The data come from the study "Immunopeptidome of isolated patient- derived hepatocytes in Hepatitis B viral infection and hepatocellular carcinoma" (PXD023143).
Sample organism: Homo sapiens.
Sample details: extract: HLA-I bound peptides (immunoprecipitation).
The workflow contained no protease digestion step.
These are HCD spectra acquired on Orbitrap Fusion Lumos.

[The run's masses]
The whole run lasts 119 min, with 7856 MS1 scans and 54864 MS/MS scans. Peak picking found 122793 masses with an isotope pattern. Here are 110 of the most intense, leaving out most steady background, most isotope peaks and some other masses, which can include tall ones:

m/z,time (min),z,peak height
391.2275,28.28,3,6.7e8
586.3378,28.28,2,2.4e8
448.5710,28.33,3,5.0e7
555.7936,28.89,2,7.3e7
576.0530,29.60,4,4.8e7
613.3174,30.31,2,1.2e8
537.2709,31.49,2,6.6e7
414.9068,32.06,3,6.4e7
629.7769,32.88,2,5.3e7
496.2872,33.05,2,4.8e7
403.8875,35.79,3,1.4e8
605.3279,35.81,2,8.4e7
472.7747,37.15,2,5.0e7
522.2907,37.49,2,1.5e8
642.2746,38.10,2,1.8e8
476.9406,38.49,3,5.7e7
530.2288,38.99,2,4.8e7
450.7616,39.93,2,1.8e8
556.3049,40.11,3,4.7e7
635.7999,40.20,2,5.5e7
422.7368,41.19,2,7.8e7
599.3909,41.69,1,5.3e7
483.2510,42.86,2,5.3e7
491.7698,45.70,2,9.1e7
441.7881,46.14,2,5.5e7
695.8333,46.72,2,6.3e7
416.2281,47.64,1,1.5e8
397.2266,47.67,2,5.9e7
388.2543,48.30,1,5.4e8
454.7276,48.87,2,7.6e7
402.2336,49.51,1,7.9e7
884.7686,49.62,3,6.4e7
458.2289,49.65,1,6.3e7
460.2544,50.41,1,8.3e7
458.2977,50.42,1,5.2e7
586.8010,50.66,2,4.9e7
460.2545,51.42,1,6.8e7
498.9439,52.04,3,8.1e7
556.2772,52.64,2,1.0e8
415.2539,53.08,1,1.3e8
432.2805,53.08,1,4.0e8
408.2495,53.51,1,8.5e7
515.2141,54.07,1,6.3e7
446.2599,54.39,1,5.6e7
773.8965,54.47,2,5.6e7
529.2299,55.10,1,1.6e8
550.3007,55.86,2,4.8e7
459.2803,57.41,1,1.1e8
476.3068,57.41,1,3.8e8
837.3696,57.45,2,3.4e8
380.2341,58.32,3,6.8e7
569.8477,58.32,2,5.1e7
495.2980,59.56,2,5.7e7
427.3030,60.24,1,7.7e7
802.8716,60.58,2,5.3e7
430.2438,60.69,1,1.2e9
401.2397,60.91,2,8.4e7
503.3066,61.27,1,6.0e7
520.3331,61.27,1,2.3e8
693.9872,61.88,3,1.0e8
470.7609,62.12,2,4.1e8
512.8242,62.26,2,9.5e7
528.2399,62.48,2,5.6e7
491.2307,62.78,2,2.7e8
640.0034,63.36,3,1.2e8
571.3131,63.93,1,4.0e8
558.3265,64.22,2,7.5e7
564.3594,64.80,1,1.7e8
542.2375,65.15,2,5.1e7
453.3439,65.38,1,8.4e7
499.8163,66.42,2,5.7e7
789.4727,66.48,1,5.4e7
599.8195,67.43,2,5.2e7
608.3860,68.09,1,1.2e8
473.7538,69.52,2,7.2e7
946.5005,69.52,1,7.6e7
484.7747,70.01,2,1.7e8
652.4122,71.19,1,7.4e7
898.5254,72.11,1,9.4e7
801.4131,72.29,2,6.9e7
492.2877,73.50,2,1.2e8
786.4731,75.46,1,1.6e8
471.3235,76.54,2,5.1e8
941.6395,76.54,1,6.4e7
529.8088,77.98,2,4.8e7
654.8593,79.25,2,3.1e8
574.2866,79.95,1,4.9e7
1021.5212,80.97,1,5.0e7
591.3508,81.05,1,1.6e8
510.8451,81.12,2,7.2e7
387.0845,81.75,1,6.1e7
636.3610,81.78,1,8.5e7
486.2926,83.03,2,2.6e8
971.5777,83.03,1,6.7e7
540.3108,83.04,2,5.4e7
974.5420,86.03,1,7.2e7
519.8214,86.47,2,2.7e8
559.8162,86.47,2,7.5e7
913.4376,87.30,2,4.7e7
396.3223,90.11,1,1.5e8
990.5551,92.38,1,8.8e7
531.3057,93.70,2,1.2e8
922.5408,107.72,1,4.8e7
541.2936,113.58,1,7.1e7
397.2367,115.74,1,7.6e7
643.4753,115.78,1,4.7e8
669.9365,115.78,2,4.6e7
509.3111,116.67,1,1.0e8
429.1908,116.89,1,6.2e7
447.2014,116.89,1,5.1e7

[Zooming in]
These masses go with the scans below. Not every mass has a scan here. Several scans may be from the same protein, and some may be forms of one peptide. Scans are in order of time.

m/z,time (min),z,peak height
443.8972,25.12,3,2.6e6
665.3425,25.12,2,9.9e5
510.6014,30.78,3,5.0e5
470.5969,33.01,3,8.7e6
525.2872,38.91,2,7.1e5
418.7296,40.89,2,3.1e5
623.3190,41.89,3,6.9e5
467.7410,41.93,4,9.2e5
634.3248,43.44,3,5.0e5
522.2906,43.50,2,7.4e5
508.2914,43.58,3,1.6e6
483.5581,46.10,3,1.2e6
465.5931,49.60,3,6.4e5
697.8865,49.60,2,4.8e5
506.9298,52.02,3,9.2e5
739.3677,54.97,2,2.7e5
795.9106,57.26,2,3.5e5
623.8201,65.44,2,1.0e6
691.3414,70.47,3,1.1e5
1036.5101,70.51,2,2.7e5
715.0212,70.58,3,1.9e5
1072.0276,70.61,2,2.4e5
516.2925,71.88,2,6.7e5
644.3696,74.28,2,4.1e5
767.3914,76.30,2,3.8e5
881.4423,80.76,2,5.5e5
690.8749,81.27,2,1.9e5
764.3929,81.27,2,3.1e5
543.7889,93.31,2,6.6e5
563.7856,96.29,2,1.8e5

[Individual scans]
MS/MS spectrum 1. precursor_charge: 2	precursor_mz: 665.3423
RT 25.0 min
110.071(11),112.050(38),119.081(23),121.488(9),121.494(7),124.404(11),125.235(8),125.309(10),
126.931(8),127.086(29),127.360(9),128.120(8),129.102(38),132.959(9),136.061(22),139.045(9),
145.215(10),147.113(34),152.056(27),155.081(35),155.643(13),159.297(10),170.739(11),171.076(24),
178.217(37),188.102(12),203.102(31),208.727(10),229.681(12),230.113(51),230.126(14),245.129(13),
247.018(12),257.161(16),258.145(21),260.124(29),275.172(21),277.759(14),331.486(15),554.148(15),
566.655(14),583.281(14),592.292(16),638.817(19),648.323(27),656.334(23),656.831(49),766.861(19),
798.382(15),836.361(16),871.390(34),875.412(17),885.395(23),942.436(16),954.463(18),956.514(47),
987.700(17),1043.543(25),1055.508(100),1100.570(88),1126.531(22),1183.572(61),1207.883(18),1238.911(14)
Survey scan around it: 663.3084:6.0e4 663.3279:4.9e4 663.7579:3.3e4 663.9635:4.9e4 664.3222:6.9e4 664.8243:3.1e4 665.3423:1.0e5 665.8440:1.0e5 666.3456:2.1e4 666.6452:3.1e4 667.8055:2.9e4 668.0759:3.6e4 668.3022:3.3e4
Explained peaks:
- 1055.508: b10
- 1100.570: y10
- 1183.572: b11
- 230.113: b2
- 656.831: prec-17^2
- 956.514: y8
- 129.102: y1-18
- 147.113: y1
- 871.390: b8
- 1043.543: y9
- 656.334: prec-18^2
- 258.145: y2-17
- 275.172: y2
- 257.161: y2-18
- 942.436: b9
- 592.292: b11^2
- 583.281: b11-18^2
Interpretation: TQGSPERDALQK, almost certain
From: Delta-1-pyrroline-5-carboxylate dehydrogenase, mitochondrial (ALDH4A1, P30038)

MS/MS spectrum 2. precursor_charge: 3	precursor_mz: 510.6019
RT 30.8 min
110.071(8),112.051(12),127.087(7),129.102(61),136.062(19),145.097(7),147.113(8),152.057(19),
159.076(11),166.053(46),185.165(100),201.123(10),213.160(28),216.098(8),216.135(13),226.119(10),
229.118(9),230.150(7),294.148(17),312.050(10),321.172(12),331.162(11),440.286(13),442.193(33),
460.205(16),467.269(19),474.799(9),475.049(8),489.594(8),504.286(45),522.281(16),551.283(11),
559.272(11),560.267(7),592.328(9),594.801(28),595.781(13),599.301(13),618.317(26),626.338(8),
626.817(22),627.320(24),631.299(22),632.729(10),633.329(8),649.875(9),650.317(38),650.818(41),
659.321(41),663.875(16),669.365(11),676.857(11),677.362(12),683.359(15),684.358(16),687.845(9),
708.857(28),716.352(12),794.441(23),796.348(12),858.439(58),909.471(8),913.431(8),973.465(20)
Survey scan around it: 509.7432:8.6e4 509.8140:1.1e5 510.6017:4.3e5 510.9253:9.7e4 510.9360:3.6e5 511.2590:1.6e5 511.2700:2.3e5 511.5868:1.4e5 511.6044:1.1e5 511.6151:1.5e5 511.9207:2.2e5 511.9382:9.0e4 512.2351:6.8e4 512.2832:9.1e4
Explained peaks:
- 185.165: a2
- 129.102: y1-18
- 858.439: y7
- 504.286: y4
- 659.321: y11^2
- 650.818: y11-18^2 13C
- 650.317: y11-18^2
- 213.160: b2
- 594.801: y10^2
- 708.857: y12^2
- 627.320: y11-64^2
- 794.441: y7-64
- 973.465: y8
- 294.148: y2
- 460.205: internal ESKD
- 440.286: y4-64
- 677.362: y12-64^2 13C
- 331.162: internal SKD
- 676.857: y12-64^2
- 551.283: y9^2
- 909.471: y8-64
- 147.113: y1
- 633.329: y5
- 230.150: y2-64
Interpretation: IVESKDPQEPIM(ox)K, almost certain
From: Delta-1-pyrroline-5-carboxylate dehydrogenase, mitochondrial (ALDH4A1, P30038)

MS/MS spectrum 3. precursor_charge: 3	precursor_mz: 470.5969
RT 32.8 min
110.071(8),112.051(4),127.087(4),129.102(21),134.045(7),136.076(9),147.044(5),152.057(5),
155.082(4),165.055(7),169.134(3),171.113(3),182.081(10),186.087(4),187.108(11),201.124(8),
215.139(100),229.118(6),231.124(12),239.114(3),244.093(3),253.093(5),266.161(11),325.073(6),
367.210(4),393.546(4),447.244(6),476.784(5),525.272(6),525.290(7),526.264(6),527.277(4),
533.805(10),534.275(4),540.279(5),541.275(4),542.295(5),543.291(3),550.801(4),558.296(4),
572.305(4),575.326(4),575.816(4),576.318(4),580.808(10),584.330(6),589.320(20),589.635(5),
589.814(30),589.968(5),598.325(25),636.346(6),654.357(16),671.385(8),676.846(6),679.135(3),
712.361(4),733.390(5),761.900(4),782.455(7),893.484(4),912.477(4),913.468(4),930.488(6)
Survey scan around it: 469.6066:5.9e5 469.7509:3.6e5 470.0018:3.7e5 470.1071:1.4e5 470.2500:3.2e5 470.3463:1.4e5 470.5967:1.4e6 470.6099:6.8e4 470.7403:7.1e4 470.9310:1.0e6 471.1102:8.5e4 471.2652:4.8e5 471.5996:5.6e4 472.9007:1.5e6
Explained peaks:
- 215.139: y2
- 589.814: b11-17^2
- 598.325: b11^2
- 589.320: b11-18^2
- 654.357: b6
- 266.161: b2
- 533.805: b10^2
- 110.071: immonium H
- 201.124: internal SL
- 525.290: b10-17^2
- 782.455: b7
- 636.346: b6-18
- 476.784: b9^2
- 541.275: b5
- 186.087: internal AN
- 367.210: b3
- 239.114: internal HT
- 171.113: internal VA
- 244.093: internal NE
Interpretation: KHTSSLKVANEPV, almost certain
From: Delta-1-pyrroline-5-carboxylate dehydrogenase, mitochondrial (ALDH4A1, P30038)

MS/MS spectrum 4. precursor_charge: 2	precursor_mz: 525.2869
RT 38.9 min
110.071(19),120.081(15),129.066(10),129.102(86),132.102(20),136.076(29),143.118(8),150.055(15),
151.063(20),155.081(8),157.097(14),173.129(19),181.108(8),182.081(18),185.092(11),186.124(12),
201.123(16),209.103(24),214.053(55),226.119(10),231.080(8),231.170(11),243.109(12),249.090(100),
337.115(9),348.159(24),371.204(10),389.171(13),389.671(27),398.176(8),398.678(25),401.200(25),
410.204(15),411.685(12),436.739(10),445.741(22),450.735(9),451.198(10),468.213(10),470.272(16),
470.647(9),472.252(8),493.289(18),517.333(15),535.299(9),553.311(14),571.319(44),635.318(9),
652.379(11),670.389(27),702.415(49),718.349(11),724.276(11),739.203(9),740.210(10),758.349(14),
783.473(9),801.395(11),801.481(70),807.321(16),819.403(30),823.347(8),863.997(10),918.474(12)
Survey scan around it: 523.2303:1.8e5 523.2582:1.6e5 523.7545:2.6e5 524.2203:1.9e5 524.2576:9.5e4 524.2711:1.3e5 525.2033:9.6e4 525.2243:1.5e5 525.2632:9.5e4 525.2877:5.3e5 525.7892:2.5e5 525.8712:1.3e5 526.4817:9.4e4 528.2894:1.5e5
Explained peaks:
- 249.090: b2
- 801.481: y8
- 702.415: y7
- 819.403: b8
- 401.200: b8-18^2
- 348.159: b3
- 132.102: y1
- 493.289: prec-64^2
- 410.204: b8^2
- 517.333: y5
- 918.474: b9
- 243.109: internal GQG
- 718.349: b7
- 801.395: b8-18
- 231.170: y2
- 185.092: b2-64
- 371.204: internal GQGK
- 450.735: b9-18^2
- 783.473: y8-18
- 231.080: b2-18
Interpretation: TM(ox)VGQGKTVI, almost certain
From: Delta-1-pyrroline-5-carboxylate dehydrogenase, mitochondrial (ALDH4A1, P30038)

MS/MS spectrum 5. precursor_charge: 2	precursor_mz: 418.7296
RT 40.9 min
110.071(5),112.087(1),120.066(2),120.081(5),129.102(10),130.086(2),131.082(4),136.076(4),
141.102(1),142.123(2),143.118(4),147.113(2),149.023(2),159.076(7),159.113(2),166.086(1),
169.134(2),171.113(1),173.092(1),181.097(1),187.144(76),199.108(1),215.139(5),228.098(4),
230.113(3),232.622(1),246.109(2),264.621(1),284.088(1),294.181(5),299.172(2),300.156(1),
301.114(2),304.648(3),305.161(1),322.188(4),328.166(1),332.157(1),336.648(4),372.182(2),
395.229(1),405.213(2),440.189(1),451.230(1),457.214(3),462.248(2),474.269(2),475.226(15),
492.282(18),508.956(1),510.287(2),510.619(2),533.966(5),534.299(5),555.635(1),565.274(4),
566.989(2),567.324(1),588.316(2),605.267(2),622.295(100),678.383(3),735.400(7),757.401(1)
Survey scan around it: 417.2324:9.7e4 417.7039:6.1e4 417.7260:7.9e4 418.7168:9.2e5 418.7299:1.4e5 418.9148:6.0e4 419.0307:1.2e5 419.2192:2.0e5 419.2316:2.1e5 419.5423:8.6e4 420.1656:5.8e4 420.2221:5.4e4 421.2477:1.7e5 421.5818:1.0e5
Explained peaks:
- 492.282: y4
- 129.102: y1-18
- 159.076: b2
- 735.400: y7
- 120.081: immonium F
- 294.181: y2
- 228.098: b3-18
- 131.082: a2
- 678.383: y6
- 474.269: y4-18
- 130.086: y1-17
- 246.109: b3
- 147.113: y1
- 395.229: y3
Interpretation: TGSVPTFK, almost certain
From: Delta-1-pyrroline-5-carboxylate dehydrogenase, mitochondrial (ALDH4A1, P30038)

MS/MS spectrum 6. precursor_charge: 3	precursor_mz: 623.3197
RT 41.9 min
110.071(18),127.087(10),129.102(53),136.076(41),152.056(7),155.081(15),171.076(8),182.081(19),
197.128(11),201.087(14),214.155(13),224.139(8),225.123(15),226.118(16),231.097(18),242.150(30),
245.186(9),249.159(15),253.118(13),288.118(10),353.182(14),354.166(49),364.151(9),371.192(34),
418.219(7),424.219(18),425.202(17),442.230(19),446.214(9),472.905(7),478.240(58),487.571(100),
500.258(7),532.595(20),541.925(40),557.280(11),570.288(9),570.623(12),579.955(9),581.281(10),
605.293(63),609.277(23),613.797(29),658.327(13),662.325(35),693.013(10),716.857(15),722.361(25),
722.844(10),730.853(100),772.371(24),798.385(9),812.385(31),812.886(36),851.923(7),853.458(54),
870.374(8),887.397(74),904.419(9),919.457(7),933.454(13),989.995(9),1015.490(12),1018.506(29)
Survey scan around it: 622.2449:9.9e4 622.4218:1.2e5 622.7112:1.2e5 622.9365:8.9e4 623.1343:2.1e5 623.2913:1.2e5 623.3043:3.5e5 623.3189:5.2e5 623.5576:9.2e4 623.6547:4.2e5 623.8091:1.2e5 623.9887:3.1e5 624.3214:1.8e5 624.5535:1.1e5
Explained peaks:
- 730.853: b16^2
- 887.397: b10
- 853.458: y8
- 136.076: immonium Y
- 812.886: b17^2 13C
- 662.325: b15^2
- 812.385: b17^2
- 613.797: b14^2
- 772.371: b9
- 609.277: internal PGGPHY
- 110.071: immonium H
- 658.327: b8
- 1015.490: b11
- 557.280: b7
- 446.214: internal PGGPH
- 245.186: y2
- 870.374: b10-17
- 500.258: b6
Interpretation: GGARASGTNDKPGGPHYIL, almost certain
From: Delta-1-pyrroline-5-carboxylate dehydrogenase, mitochondrial (ALDH4A1, P30038)

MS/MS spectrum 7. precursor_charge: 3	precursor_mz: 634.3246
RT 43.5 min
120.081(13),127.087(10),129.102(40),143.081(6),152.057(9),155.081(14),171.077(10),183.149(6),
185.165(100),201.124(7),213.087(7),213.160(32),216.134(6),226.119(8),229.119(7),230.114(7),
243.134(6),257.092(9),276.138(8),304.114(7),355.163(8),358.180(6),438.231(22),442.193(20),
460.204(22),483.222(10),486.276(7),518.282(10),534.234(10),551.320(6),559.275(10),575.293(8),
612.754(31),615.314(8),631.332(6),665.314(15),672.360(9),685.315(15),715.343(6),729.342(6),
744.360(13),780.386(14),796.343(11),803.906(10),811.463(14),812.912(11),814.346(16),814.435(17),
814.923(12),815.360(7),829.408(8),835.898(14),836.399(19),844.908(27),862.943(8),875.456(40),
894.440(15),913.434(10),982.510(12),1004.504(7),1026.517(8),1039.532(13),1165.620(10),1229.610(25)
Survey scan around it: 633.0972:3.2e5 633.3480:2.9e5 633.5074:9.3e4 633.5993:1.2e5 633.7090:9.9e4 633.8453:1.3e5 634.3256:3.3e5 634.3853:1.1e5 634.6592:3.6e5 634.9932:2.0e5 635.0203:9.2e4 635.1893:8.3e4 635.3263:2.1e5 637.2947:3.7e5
Against scan 2, the neutral mass is about 371.17 Da heavier. The peaks in common include that scan's b2. Shifted by that mass: scan 2's y1 to 518.282 (y4 here), y2 to 665.314 (y5 here), y4 to 875.456 (y7 here), y5 to 1004.504 (y8 here), y7 to 1229.610 (y10 here).
Explained peaks:
- 185.165: a2
- 875.456: y7
- 213.160: b2
- 844.908: y14^2
- 1229.610: y10
- 460.204: internal ESKD
- 438.231: y7^2
- 836.399: y14-17^2
- 894.440: y15^2
- 665.314: y5
- 780.386: y13^2
- 811.463: y7-64
- 835.898: y14-18^2
- 744.360: internal PIM(ox)KEE
- 812.912: y14-64^2
- 518.282: y4
- 1165.620: y10-64
- 672.360: b6
- 226.119: internal PQ
- 355.163: internal PQE
- 615.314: y10^2
- 276.138: internal M(ox)K
- 1026.517: b9
- 1004.504: y8
- 229.119: internal VE
- 213.087: internal DP
- 201.124: internal VE-28
- 486.276: internal PIM(ox)K
- 243.134: y2-18
- 216.134: internal SK
- 358.180: internal PIM(ox)
Interpretation: IVESKDPQEPIM(ox)KEEI, almost certain
From: Delta-1-pyrroline-5-carboxylate dehydrogenase, mitochondrial (ALDH4A1, P30038)

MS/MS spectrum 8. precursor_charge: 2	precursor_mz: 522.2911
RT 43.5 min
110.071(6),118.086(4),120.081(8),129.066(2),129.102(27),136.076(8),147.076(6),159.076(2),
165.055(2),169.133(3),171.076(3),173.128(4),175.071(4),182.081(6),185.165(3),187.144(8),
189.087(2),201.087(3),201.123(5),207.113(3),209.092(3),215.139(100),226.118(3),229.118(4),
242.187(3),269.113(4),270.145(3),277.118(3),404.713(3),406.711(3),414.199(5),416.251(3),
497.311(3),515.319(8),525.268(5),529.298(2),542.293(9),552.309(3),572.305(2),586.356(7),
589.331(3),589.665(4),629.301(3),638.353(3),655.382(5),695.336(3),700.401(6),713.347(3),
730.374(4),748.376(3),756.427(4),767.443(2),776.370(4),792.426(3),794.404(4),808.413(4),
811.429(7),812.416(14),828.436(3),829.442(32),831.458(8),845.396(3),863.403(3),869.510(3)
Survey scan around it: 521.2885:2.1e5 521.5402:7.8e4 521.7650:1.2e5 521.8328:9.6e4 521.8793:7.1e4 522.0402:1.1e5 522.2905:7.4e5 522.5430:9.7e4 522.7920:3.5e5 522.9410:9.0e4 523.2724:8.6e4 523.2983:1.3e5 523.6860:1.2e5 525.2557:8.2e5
Against scan 3, the neutral mass is about 366.20 Da lighter. Recurring here: that scan's y2. Shifted by that mass: scan 3's b5 to 175.071 (b2 here), b7 to 416.251 (b4 here).
Explained peaks:
- 215.139: y2
- 829.442: b8
- 812.416: b8-17
- 515.319: b5
- 586.356: b6
- 811.429: b8-18
- 147.076: a2
- 700.401: b7
- 414.199: internal VANE
- 201.123: internal SL
- 175.071: b2
- 118.086: y1
- 173.128: internal SL-28
- 756.427: y7
- 869.510: y8
- 416.251: b4
- 497.311: b5-18
- 406.711: b8-17^2
- 270.145: b3-18
- 242.187: internal LK
Interpretation: SSLKVANEPV, almost certain
From: Delta-1-pyrroline-5-carboxylate dehydrogenase, mitochondrial (ALDH4A1, P30038)

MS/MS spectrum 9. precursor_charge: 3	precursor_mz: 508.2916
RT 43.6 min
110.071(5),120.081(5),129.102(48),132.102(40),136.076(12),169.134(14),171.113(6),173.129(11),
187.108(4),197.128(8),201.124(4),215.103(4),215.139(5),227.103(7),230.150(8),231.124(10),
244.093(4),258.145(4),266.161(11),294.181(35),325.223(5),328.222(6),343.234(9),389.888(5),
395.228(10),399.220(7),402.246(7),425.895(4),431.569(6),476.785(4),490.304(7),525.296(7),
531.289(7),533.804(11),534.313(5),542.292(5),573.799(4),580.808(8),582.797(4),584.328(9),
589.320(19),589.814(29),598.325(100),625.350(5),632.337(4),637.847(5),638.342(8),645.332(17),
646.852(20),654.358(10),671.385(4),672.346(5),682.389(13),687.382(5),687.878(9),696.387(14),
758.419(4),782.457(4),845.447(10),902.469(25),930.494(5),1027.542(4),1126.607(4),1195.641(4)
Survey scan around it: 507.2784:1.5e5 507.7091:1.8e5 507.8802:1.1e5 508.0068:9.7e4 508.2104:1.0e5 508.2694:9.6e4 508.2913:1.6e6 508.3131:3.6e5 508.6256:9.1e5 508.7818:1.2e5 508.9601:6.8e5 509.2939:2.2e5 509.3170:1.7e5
Against scan 3, the neutral mass is about 113.08 Da heavier. Shared peaks include that scan's b2, b6, b7, b9^2, b10^2 and b11^2. Shifted by that mass: that scan's y2 to 328.222 (y3 here).
Explained peaks:
- 598.325: b11^2
- 132.102: y1
- 589.814: b11-17^2
- 646.852: b12^2
- 589.320: b11-18^2
- 696.387: b13^2
- 169.134: internal PV-28
- 533.804: b10^2
- 266.161: b2
- 173.129: internal SL-28
- 654.358: b6
- 687.878: b13-17^2
- 638.342: b12-17^2
- 197.128: internal PV
- 227.103: internal EP
- 525.296: b10-17^2
- 328.222: y3
- 171.113: internal VA
- 110.071: immonium H
- 637.847: b12-18^2
- 687.382: b13-18^2
- 476.785: b9^2
- 782.457: b7
- 201.124: internal SL
- 1195.641: b11
- 244.093: internal NE
Interpretation: KHTSSLKVANEPVL, almost certain
From: Delta-1-pyrroline-5-carboxylate dehydrogenase, mitochondrial (ALDH4A1, P30038)

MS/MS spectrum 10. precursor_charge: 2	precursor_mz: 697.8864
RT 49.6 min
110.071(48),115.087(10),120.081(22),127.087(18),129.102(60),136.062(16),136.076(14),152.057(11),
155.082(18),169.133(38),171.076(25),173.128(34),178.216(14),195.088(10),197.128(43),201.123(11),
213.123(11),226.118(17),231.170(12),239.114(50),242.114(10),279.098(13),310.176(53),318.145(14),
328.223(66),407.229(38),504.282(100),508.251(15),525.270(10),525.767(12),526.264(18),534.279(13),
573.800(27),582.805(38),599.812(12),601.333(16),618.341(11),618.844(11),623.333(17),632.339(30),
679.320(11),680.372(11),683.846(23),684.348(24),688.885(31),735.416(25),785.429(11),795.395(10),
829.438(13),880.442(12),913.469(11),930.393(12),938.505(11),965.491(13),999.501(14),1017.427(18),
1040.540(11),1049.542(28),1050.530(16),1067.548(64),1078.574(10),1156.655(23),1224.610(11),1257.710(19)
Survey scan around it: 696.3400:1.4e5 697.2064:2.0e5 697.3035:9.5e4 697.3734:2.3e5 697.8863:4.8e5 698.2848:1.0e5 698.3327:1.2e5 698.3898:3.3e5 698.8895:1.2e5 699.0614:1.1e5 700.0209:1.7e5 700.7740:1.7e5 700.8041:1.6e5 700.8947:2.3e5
Compared with scan 9, this peptide measures about 128.09 Da lighter. Shared peaks include scan 9's y3. Moved by the same mass, divided by the ion's charge: scan 9's b6 to 526.264 (b5 here), b11 to 1067.548 (b10 here), b11^2 to 534.279 (b10^2 here), b12^2 to 582.805 (b11^2 here), b13^2 to 632.339 (b12^2 here).
Explained peaks:
- 328.223: y3
- 1067.548: b10
- 239.114: b2
- 110.071: immonium H
- 582.805: b11^2
- 688.885: prec-18^2
- 632.339: b12^2
- 1049.542: b10-18
- 573.800: b11-18^2
- 735.416: b7-18
- 1156.655: y11
- 1257.710: y12
- 526.264: b5
- 623.333: b12-18^2
- 1050.530: b10-17
- 508.251: b5-18
- 534.279: b10^2
- 231.170: y2
- 525.767: b10-17^2
- 938.505: b9
- 525.270: b10-18^2
Interpretation: HTSSLKVANEPVL, almost certain
From: Delta-1-pyrroline-5-carboxylate dehydrogenase, mitochondrial (ALDH4A1, P30038)

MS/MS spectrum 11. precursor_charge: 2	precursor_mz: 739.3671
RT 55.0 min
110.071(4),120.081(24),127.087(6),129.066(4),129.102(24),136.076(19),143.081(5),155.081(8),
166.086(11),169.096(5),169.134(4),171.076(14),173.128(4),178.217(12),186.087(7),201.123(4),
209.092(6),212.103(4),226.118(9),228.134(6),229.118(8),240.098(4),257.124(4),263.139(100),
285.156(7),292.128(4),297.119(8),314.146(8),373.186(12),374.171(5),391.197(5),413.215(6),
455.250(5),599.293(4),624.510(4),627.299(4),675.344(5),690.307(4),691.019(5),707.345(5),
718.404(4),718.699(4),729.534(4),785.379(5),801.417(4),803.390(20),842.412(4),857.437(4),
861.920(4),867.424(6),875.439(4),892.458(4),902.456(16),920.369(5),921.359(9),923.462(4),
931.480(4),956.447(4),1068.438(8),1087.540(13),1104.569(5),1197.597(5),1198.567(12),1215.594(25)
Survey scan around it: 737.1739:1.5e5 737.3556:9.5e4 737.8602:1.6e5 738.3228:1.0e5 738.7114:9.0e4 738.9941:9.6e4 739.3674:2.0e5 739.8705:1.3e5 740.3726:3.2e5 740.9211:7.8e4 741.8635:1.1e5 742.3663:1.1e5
Explained peaks:
- 263.139: y2
- 1215.594: b12
- 120.081: immonium F
- 803.390: b8
- 902.456: b9
- 1087.540: b11
- 1198.567: b12-17
- 373.186: y3-18
- 166.086: y1
- 226.118: internal QP
- 314.146: internal GQQ
- 186.087: internal GQ
- 285.156: internal VGQ
- 413.215: internal VGQQ
- 391.197: y3
- 675.344: y6
- 785.379: b8-18
- 374.171: y3-17
- 257.124: internal QQ
- 690.307: b7
- 201.123: internal SI
- 599.293: b12-18^2
- 173.128: internal SI-28
Interpretation: NDKSTGSIVGQQPF, highly likely
From: Delta-1-pyrroline-5-carboxylate dehydrogenase, mitochondrial (ALDH4A1, P30038)

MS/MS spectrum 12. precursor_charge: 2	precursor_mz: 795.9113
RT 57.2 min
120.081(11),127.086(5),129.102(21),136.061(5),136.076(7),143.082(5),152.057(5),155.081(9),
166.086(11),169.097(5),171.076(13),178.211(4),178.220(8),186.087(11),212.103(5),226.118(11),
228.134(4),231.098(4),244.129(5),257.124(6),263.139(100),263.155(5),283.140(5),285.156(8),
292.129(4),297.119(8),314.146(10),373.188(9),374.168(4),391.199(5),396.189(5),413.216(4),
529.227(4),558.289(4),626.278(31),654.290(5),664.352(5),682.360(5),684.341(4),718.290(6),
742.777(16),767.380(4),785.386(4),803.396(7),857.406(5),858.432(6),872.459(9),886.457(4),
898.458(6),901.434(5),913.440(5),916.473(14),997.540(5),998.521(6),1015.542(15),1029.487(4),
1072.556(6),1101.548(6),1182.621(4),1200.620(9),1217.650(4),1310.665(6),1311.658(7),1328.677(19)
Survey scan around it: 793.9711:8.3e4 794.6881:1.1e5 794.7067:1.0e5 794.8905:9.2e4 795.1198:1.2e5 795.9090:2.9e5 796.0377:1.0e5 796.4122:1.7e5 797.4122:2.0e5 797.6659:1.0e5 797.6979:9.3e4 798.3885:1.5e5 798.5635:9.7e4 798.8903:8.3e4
Compared with scan 11, the neutral mass is about 113.09 Da heavier. The peaks in common include that scan's y1, y2 and y3. Moved by the same mass: that scan's b7 to 803.396 (b8 here), b8 to 916.473 (b9 here), b9 to 1015.542 (b10 here), b11 to 1200.620 (b12 here), b12 to 1328.677 (b13 here).
Explained peaks:
- 263.139: y2
- 1328.677: b13
- 1015.542: b10
- 916.473: b9
- 186.087: internal GQ
- 166.086: y1
- 120.081: immonium F
- 226.118: internal QP
- 314.146: internal GQQ
- 373.188: y3-18
- 1200.620: b12
- 285.156: internal VGQ
- 1311.658: b13-17
- 803.396: b8
- 1310.665: b13-18
- 898.458: b9-18
- 257.124: internal QQ
- 998.521: b10-17
- 1072.556: b11
- 858.432: y8-17
- 997.540: b10-18
- 244.129: internal DK
- 391.199: y3
- 374.168: y3-17
- 413.216: internal VGQQ
- 228.134: b2
- 1182.621: b12-18
- 785.386: b8-18
- 558.289: b5
Interpretation: INDKSTGSIVGQQPF, almost certain
From: Delta-1-pyrroline-5-carboxylate dehydrogenase, mitochondrial (ALDH4A1, P30038)

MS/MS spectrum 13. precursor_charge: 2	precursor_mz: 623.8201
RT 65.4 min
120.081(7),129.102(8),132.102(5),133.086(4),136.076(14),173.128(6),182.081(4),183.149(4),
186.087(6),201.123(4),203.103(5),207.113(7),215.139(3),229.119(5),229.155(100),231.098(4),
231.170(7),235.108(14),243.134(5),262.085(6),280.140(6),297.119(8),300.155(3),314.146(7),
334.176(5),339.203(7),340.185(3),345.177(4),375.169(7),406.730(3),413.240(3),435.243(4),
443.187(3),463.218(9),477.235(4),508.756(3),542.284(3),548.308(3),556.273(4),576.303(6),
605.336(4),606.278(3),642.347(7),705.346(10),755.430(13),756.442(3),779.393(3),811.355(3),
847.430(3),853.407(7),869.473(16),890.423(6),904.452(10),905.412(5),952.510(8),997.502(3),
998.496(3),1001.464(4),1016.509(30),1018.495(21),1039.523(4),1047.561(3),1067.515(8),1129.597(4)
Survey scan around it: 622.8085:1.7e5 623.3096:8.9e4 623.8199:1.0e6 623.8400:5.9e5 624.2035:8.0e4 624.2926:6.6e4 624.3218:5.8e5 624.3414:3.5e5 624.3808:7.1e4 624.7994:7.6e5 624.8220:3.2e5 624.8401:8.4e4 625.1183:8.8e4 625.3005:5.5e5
Explained peaks:
- 229.155: y2
- 136.076: immonium Y
- 235.108: b2
- 705.346: b6
- 463.218: b4
- 314.146: internal GQQ
- 207.113: a2
- 339.203: y3-18
- 576.303: b5
- 890.423: b8
- 186.087: internal GQ
- 132.102: y1
- 334.176: b3
- 229.119: internal VE
- 243.134: internal EL
- 201.123: internal VE-28
- 1001.464: b9-17
- 443.187: internal EGQQ
- 340.185: y3-17
- 300.155: internal AVE
- 548.308: a5
- 413.240: internal AVEL
- 215.139: internal EL-28
Interpretation: YAVELEGQQPI, almost certain
From: Delta-1-pyrroline-5-carboxylate dehydrogenase, mitochondrial (ALDH4A1, P30038)
Probable co-eluting peptide: TELERAFGYY [z=2] - y1 182.081, b2 231.098, b7 847.430, b8 904.452, y7 905.412, y8 1018.495, b9 1067.515

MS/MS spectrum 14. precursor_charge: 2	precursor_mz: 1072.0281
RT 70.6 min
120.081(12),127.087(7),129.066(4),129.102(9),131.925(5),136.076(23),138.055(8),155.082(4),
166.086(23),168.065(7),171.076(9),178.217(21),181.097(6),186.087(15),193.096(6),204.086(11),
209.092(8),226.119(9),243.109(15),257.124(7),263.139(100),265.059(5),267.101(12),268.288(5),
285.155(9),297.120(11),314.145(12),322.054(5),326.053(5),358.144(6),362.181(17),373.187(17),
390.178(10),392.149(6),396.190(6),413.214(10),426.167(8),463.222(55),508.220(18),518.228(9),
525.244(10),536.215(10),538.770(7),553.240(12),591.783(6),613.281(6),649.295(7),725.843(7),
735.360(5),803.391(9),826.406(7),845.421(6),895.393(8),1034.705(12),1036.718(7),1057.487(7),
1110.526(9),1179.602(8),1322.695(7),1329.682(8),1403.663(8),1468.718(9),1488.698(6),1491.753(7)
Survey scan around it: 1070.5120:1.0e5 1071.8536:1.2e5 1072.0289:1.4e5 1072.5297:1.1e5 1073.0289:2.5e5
Relative to scan 12, this peptide measures about 552.23 Da heavier. Shared peaks include that scan's y1 and y2. Moved by the same mass: scan 12's b5 to 1110.526 (b10 here), b9 to 1468.718 (b14 here).
Explained peaks:
- 263.139: y2
- 166.086: y1
- 136.076: immonium Y
- 373.187: y3-18
- 362.181: a4
- 243.109: b3
- 120.081: immonium F
- 553.240: b5
- 314.145: internal GQQ
- 536.215: b5-17
- 390.178: b4
- 413.214: internal VGQQ
- 525.244: a5
- 285.155: internal VGQ
- 1110.526: b10
- 1468.718: b14
- 895.393: b8
- 649.295: b6-17
- 129.066: b2
Interpretation: AGNFYINDKSTGSIVGQQPF, highly likely
From: Delta-1-pyrroline-5-carboxylate dehydrogenase, mitochondrial (ALDH4A1, P30038)

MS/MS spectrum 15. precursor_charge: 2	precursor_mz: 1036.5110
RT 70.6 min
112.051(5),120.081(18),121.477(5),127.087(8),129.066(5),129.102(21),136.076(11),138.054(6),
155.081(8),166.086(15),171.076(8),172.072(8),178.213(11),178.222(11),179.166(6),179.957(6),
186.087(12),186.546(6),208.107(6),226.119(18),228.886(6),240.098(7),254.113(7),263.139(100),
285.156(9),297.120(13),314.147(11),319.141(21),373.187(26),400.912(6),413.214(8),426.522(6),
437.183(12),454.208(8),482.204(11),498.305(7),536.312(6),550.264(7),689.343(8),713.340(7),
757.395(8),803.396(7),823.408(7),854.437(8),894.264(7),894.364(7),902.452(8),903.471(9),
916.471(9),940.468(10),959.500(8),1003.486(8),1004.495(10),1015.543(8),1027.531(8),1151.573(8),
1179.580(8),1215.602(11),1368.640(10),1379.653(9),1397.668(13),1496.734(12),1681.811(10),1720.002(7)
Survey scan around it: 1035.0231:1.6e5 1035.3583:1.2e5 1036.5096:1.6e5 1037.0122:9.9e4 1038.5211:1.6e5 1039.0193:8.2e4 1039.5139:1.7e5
Against scan 14, this peptide measures about 71.03 Da lighter. The peaks in common include that scan's y1 and y2. Shifted by that mass: that scan's b3 to 172.072 (b2 here), b4 to 319.141 (b3 here), b5 to 482.204 (b4 here), b14 to 1397.668 (b13 here).
Explained peaks:
- 263.139: y2
- 373.187: y3-18
- 319.141: b3
- 120.081: immonium F
- 166.086: y1
- 1397.668: b13
- 1496.734: b14
- 482.204: b4
- 136.076: immonium Y
- 314.147: internal GQQ
- 1681.811: b16
- 285.156: internal VGQ
- 1379.653: b13-18
- 454.208: a4
- 413.214: internal VGQQ
- 172.072: b2
Interpretation: GNFYINDKSTGSIVGQQPF, highly likely
From: Delta-1-pyrroline-5-carboxylate dehydrogenase, mitochondrial (ALDH4A1, P30038)

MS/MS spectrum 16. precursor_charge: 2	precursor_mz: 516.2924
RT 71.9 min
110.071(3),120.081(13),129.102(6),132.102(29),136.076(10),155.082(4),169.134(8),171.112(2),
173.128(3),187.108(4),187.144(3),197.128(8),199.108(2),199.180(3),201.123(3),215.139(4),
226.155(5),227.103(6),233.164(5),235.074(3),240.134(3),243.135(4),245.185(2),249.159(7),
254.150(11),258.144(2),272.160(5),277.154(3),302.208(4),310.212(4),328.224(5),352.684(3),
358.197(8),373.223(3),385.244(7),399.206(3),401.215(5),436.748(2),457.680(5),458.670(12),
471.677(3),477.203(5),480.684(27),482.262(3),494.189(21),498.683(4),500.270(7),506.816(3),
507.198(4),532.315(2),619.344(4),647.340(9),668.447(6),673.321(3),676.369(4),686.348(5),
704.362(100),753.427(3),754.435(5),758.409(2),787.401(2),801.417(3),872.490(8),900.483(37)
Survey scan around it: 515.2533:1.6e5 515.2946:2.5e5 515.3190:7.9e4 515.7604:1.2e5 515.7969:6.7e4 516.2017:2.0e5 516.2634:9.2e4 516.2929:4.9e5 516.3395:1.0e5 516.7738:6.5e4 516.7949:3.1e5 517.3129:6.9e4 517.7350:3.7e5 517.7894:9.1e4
Explained peaks:
- 704.362: b6
- 900.483: b8
- 132.102: y1
- 120.081: immonium F
- 254.150: internal GPV
- 647.340: b5
- 872.490: a8
- 169.134: internal PV-28
- 197.128: internal PV
- 385.244: y4
- 500.270: b4
- 401.215: b7^2
- 328.224: y3
- 686.348: b6-18
- 215.139: internal EI-28
- 676.369: a6
- 243.135: internal EI
- 310.212: y3-18
- 619.344: a5
- 155.082: internal GP
- 801.417: b7
- 240.134: b2-18
- 482.262: b4-18
- 352.684: b6^2
- 258.144: b2
- 532.315: y5
Interpretation: KEEIFGPVL, almost certain
From: Delta-1-pyrroline-5-carboxylate dehydrogenase, mitochondrial (ALDH4A1, P30038) (or a close relative)

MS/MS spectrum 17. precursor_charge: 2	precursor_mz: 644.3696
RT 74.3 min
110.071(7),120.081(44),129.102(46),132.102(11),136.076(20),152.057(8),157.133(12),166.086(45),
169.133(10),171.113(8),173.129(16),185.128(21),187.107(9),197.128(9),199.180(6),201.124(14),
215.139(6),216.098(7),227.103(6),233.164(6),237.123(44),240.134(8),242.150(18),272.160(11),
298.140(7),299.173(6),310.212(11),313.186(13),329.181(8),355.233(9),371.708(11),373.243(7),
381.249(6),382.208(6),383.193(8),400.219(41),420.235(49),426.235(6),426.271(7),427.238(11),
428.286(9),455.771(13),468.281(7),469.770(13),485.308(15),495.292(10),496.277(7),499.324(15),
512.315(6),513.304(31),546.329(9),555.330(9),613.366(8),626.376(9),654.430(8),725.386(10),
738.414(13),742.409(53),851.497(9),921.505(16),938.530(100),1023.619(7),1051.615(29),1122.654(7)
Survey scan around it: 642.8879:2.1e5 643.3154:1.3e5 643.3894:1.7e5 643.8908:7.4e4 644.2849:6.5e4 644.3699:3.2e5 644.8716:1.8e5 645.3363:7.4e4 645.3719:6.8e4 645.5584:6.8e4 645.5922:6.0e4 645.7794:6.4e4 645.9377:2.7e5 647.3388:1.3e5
Explained peaks:
- 938.530: b9
- 742.409: b7
- 420.235: b8^2
- 166.086: y1
- 120.081: immonium F
- 237.123: y2
- 1051.615: b10
- 185.128: internal LA
- 173.129: a2
- 921.505: b9-17
- 499.324: b5
- 201.124: b2
- 469.770: b9^2
- 157.133: internal LA-28
- 310.212: internal PVL
- 371.708: b7^2
- 169.133: internal PV-28
- 725.386: b7-17
- 546.329: y5
- 428.286: b4
- 197.128: internal PV
- 171.113: internal VA
- 613.366: b6
- 1122.654: b11
- 1023.619: a10
- 381.249: internal PVLA
- 227.103: internal EP
Interpretation: SLKVANEPVLAF, almost certain
From: Delta-1-pyrroline-5-carboxylate dehydrogenase, mitochondrial (ALDH4A1, P30038)

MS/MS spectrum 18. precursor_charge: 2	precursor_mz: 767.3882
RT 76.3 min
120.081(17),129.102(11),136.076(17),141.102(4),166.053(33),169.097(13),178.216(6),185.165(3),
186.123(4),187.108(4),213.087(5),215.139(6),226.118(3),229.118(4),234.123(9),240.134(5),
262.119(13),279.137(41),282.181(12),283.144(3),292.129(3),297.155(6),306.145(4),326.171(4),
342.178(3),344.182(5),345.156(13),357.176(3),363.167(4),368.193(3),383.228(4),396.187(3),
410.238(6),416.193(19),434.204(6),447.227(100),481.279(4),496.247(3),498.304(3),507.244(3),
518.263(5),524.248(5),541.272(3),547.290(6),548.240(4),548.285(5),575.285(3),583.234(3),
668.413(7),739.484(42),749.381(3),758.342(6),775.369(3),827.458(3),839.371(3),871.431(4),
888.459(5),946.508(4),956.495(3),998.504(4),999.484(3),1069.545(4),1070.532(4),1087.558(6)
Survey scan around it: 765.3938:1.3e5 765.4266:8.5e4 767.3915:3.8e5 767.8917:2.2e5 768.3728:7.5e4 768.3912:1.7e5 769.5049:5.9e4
Explained peaks:
- 447.227: y4
- 279.137: y2
- 166.053: y1
- 416.193: b4-18
- 120.081: immonium F
- 345.156: b3-18
- 262.119: b2
- 169.097: internal AP
- 282.181: internal PAL
- 234.123: a2
- 297.155: internal AGAP
- 758.342: b8-17
- 215.139: y2-64
- 434.204: b4
- 1087.558: b12
- 547.290: b5
- 888.459: b9
- 518.263: y5
- 240.134: internal APA
- 141.102: internal AP-28
- 1070.532: b12-17
- 871.431: b9-17
- 383.228: y4-64
- 1069.545: b12-18
- 363.167: b3
- 998.504: b11-18
- 775.369: b8
- 342.178: internal IGGN
- 575.285: y6
- 226.118: internal GAP
- 999.484: b11-17
Interpretation: NFTAIGGNLAGAPALM(ox), almost certain
From: Delta-1-pyrroline-5-carboxylate dehydrogenase, mitochondrial (ALDH4A1, P30038)

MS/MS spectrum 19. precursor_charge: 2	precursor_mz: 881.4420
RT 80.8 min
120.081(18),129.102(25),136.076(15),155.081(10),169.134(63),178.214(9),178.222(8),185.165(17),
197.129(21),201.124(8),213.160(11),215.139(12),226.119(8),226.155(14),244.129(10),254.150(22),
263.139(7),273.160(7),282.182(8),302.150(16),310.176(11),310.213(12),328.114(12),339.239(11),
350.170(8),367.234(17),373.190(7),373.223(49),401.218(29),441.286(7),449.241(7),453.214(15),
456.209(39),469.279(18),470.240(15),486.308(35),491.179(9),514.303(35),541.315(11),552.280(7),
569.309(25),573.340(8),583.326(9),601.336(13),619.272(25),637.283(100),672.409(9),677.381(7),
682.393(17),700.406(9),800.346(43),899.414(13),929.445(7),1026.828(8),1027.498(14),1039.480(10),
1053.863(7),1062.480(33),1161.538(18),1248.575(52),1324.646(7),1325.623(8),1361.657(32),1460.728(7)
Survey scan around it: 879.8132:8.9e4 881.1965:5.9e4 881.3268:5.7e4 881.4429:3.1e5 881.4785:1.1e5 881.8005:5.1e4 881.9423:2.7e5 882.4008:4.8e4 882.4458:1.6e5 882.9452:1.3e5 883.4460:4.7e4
Explained peaks:
- 637.283: y5
- 169.134: internal PV-28
- 1248.575: y10
- 373.223: a4
- 800.346: y6
- 456.209: internal PDDK
- 514.303: b5
- 486.308: a5
- 1062.480: y8
- 1361.657: y11
- 401.218: b4
- 619.272: y5-18
- 254.150: internal GPV
- 197.129: internal PV
- 1161.538: y9
- 120.081: immonium F
- 185.165: internal VL-28
- 682.393: b7-18
- 367.234: internal GPVL
- 302.150: b3
- 136.076: immonium Y
- 601.336: b6
- 899.414: y7
- 310.213: internal PVL
- 328.114: internal PDD
- 213.160: internal VL
- 310.176: y2
- 155.081: internal GP
- 244.129: internal DK
- 491.179: internal YPDD
- 700.406: b7
- 672.409: a7
- 583.326: b6-18
- 201.124: internal LS
- 350.170: internal SVY
- 573.340: a6
- 1460.728: y12
- 449.241: internal SVYV
- 263.139: internal VY
Interpretation: FGPVLSVYVYPDDKY, almost certain
From: Delta-1-pyrroline-5-carboxylate dehydrogenase, mitochondrial (ALDH4A1, P30038)

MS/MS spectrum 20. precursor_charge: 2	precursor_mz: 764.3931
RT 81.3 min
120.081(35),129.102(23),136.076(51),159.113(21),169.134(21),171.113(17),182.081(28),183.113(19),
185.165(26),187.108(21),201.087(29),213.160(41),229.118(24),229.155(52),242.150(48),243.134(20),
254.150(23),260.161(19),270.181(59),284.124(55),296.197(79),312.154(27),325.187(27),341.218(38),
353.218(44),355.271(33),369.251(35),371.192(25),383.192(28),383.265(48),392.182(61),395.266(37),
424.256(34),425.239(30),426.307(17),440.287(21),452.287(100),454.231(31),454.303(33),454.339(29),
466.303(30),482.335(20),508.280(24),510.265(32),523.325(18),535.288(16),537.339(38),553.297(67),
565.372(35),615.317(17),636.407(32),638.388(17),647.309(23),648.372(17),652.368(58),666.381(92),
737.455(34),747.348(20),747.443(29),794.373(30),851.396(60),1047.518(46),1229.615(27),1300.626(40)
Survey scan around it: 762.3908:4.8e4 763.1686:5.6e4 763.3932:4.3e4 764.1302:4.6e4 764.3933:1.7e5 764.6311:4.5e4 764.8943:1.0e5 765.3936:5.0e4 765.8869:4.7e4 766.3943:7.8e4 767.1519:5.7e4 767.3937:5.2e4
Explained peaks:
- 851.396: b7
- 136.076: immonium Y
- 1047.518: b9
- 120.081: immonium F
- 794.373: b6
- 182.081: y1
- 1229.615: b11-18
- 647.309: b5
- 615.317: b11-18^2
Interpretation: M(ox)KEEIFGPVLSVY, highly likely
From: Delta-1-pyrroline-5-carboxylate dehydrogenase, mitochondrial (ALDH4A1, P30038)

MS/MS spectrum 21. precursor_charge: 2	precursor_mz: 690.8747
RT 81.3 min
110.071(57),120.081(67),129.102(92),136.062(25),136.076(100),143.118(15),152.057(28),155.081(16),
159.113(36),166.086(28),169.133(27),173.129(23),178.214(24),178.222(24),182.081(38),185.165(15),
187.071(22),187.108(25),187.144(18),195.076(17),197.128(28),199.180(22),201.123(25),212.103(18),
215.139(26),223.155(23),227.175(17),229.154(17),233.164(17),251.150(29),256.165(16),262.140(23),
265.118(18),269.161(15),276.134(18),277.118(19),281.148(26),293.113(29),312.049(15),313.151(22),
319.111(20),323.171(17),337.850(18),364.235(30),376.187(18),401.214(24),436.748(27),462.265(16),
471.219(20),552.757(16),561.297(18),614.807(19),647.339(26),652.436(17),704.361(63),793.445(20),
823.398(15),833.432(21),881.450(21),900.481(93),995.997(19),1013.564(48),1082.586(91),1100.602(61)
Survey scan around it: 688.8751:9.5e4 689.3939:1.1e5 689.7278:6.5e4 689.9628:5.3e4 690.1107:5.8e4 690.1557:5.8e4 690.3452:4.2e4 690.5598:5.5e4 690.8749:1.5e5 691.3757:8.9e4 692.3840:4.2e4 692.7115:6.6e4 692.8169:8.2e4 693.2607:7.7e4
Against scan 16, this peptide measures about 349.16 Da heavier. Shared peaks include scan 16's b5, b6, b7^2 and b8.
Explained peaks:
- 136.076: immonium Y
- 900.481: b8
- 1082.586: b10-18
- 120.081: immonium F
- 704.361: b6
- 1100.602: b10
- 1013.564: b9
- 182.081: y1
- 281.148: y2
- 647.339: b5
- 401.214: b7^2
Interpretation: KEEIFGPVLSVY, almost certain
From: Delta-1-pyrroline-5-carboxylate dehydrogenase, mitochondrial (ALDH4A1, P30038)

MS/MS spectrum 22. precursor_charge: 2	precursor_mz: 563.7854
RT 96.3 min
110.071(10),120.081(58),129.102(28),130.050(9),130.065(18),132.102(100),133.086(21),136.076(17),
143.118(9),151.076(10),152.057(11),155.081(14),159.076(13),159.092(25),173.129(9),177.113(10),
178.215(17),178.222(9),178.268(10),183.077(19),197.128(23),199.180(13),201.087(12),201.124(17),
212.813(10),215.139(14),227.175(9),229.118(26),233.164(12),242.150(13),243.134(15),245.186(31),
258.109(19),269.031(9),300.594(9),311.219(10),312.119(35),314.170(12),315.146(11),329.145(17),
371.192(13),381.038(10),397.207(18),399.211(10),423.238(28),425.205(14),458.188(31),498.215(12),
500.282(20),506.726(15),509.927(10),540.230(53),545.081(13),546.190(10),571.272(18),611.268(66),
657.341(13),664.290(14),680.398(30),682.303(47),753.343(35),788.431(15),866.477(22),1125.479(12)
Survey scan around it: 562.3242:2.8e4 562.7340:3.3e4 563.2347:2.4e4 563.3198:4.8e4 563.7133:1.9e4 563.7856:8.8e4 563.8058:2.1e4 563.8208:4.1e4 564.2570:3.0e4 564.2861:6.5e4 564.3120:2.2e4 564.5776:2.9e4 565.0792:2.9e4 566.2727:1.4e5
Explained peaks:
- 132.102: y1
- 611.268: b6
- 540.230: b5
- 682.303: b7
- 753.343: b8
- 312.119: b3
- 245.186: y2
- 183.077: b2
- 258.109: internal DAA
- 397.207: a4
- 329.145: internal DAAA
- 155.081: a2
- 425.205: b4
- 664.290: b7-18
- 371.192: internal IDAA
- 314.170: internal AEI
- 227.175: y2-18
Interpretation: (pyro)-QAEIDAAAELI, almost certain
From: Delta-1-pyrroline-5-carboxylate dehydrogenase, mitochondrial (ALDH4A1, P30038)

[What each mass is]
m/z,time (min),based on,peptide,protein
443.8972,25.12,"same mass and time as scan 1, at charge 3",TQGSPERDALQK,ALDH4A1
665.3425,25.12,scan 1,TQGSPERDALQK,ALDH4A1
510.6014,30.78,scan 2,IVESKDPQEPIM(ox)K,ALDH4A1
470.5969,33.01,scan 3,KHTSSLKVANEPV,ALDH4A1
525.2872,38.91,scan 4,TM(ox)VGQGKTVI,ALDH4A1
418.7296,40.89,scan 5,TGSVPTFK,ALDH4A1
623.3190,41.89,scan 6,GGARASGTNDKPGGPHYIL,ALDH4A1
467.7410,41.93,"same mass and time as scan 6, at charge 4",GGARASGTNDKPGGPHYIL,ALDH4A1
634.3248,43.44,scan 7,IVESKDPQEPIM(ox)KEEI,ALDH4A1
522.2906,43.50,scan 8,SSLKVANEPV,ALDH4A1
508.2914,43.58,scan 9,KHTSSLKVANEPVL,ALDH4A1
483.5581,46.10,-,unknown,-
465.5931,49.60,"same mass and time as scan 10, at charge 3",HTSSLKVANEPVL,ALDH4A1
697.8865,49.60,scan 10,HTSSLKVANEPVL,ALDH4A1
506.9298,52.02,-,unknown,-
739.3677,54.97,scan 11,NDKSTGSIVGQQPF,ALDH4A1
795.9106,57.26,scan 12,INDKSTGSIVGQQPF,ALDH4A1
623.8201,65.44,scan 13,YAVELEGQQPI,ALDH4A1
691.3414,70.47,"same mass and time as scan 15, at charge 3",GNFYINDKSTGSIVGQQPF,ALDH4A1
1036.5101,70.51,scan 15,GNFYINDKSTGSIVGQQPF,ALDH4A1
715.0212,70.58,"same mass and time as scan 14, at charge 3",AGNFYINDKSTGSIVGQQPF,ALDH4A1
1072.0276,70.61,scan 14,AGNFYINDKSTGSIVGQQPF,ALDH4A1
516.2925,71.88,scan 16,KEEIFGPVL,ALDH4A1 (or a close relative)
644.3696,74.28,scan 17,SLKVANEPVLAF,ALDH4A1
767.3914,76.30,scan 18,NFTAIGGNLAGAPALM(ox),ALDH4A1
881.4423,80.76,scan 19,FGPVLSVYVYPDDKY,ALDH4A1
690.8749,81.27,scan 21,KEEIFGPVLSVY,ALDH4A1
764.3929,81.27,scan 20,M(ox)KEEIFGPVLSVY,ALDH4A1
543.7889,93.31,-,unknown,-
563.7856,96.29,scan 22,(pyro)-QAEIDAAAELI,ALDH4A1

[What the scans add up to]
- Scans 1, 2, 3, 4, 5, 6, 7, 8, 9, 10, 11, 12, 13, 14, 15, 16, 17, 18, 19, 20, 21 and 22: 22 peptides of Delta-1-pyrroline-5-carboxylate dehydrogenase, mitochondrial (ALDH4A1, P30038). These scans cover residues 25-52, 147-167, 176-186, 211-226, 285-292, 433-463 and 501-539 of its 563 residues. 1 of the peptides could also come from a close relative.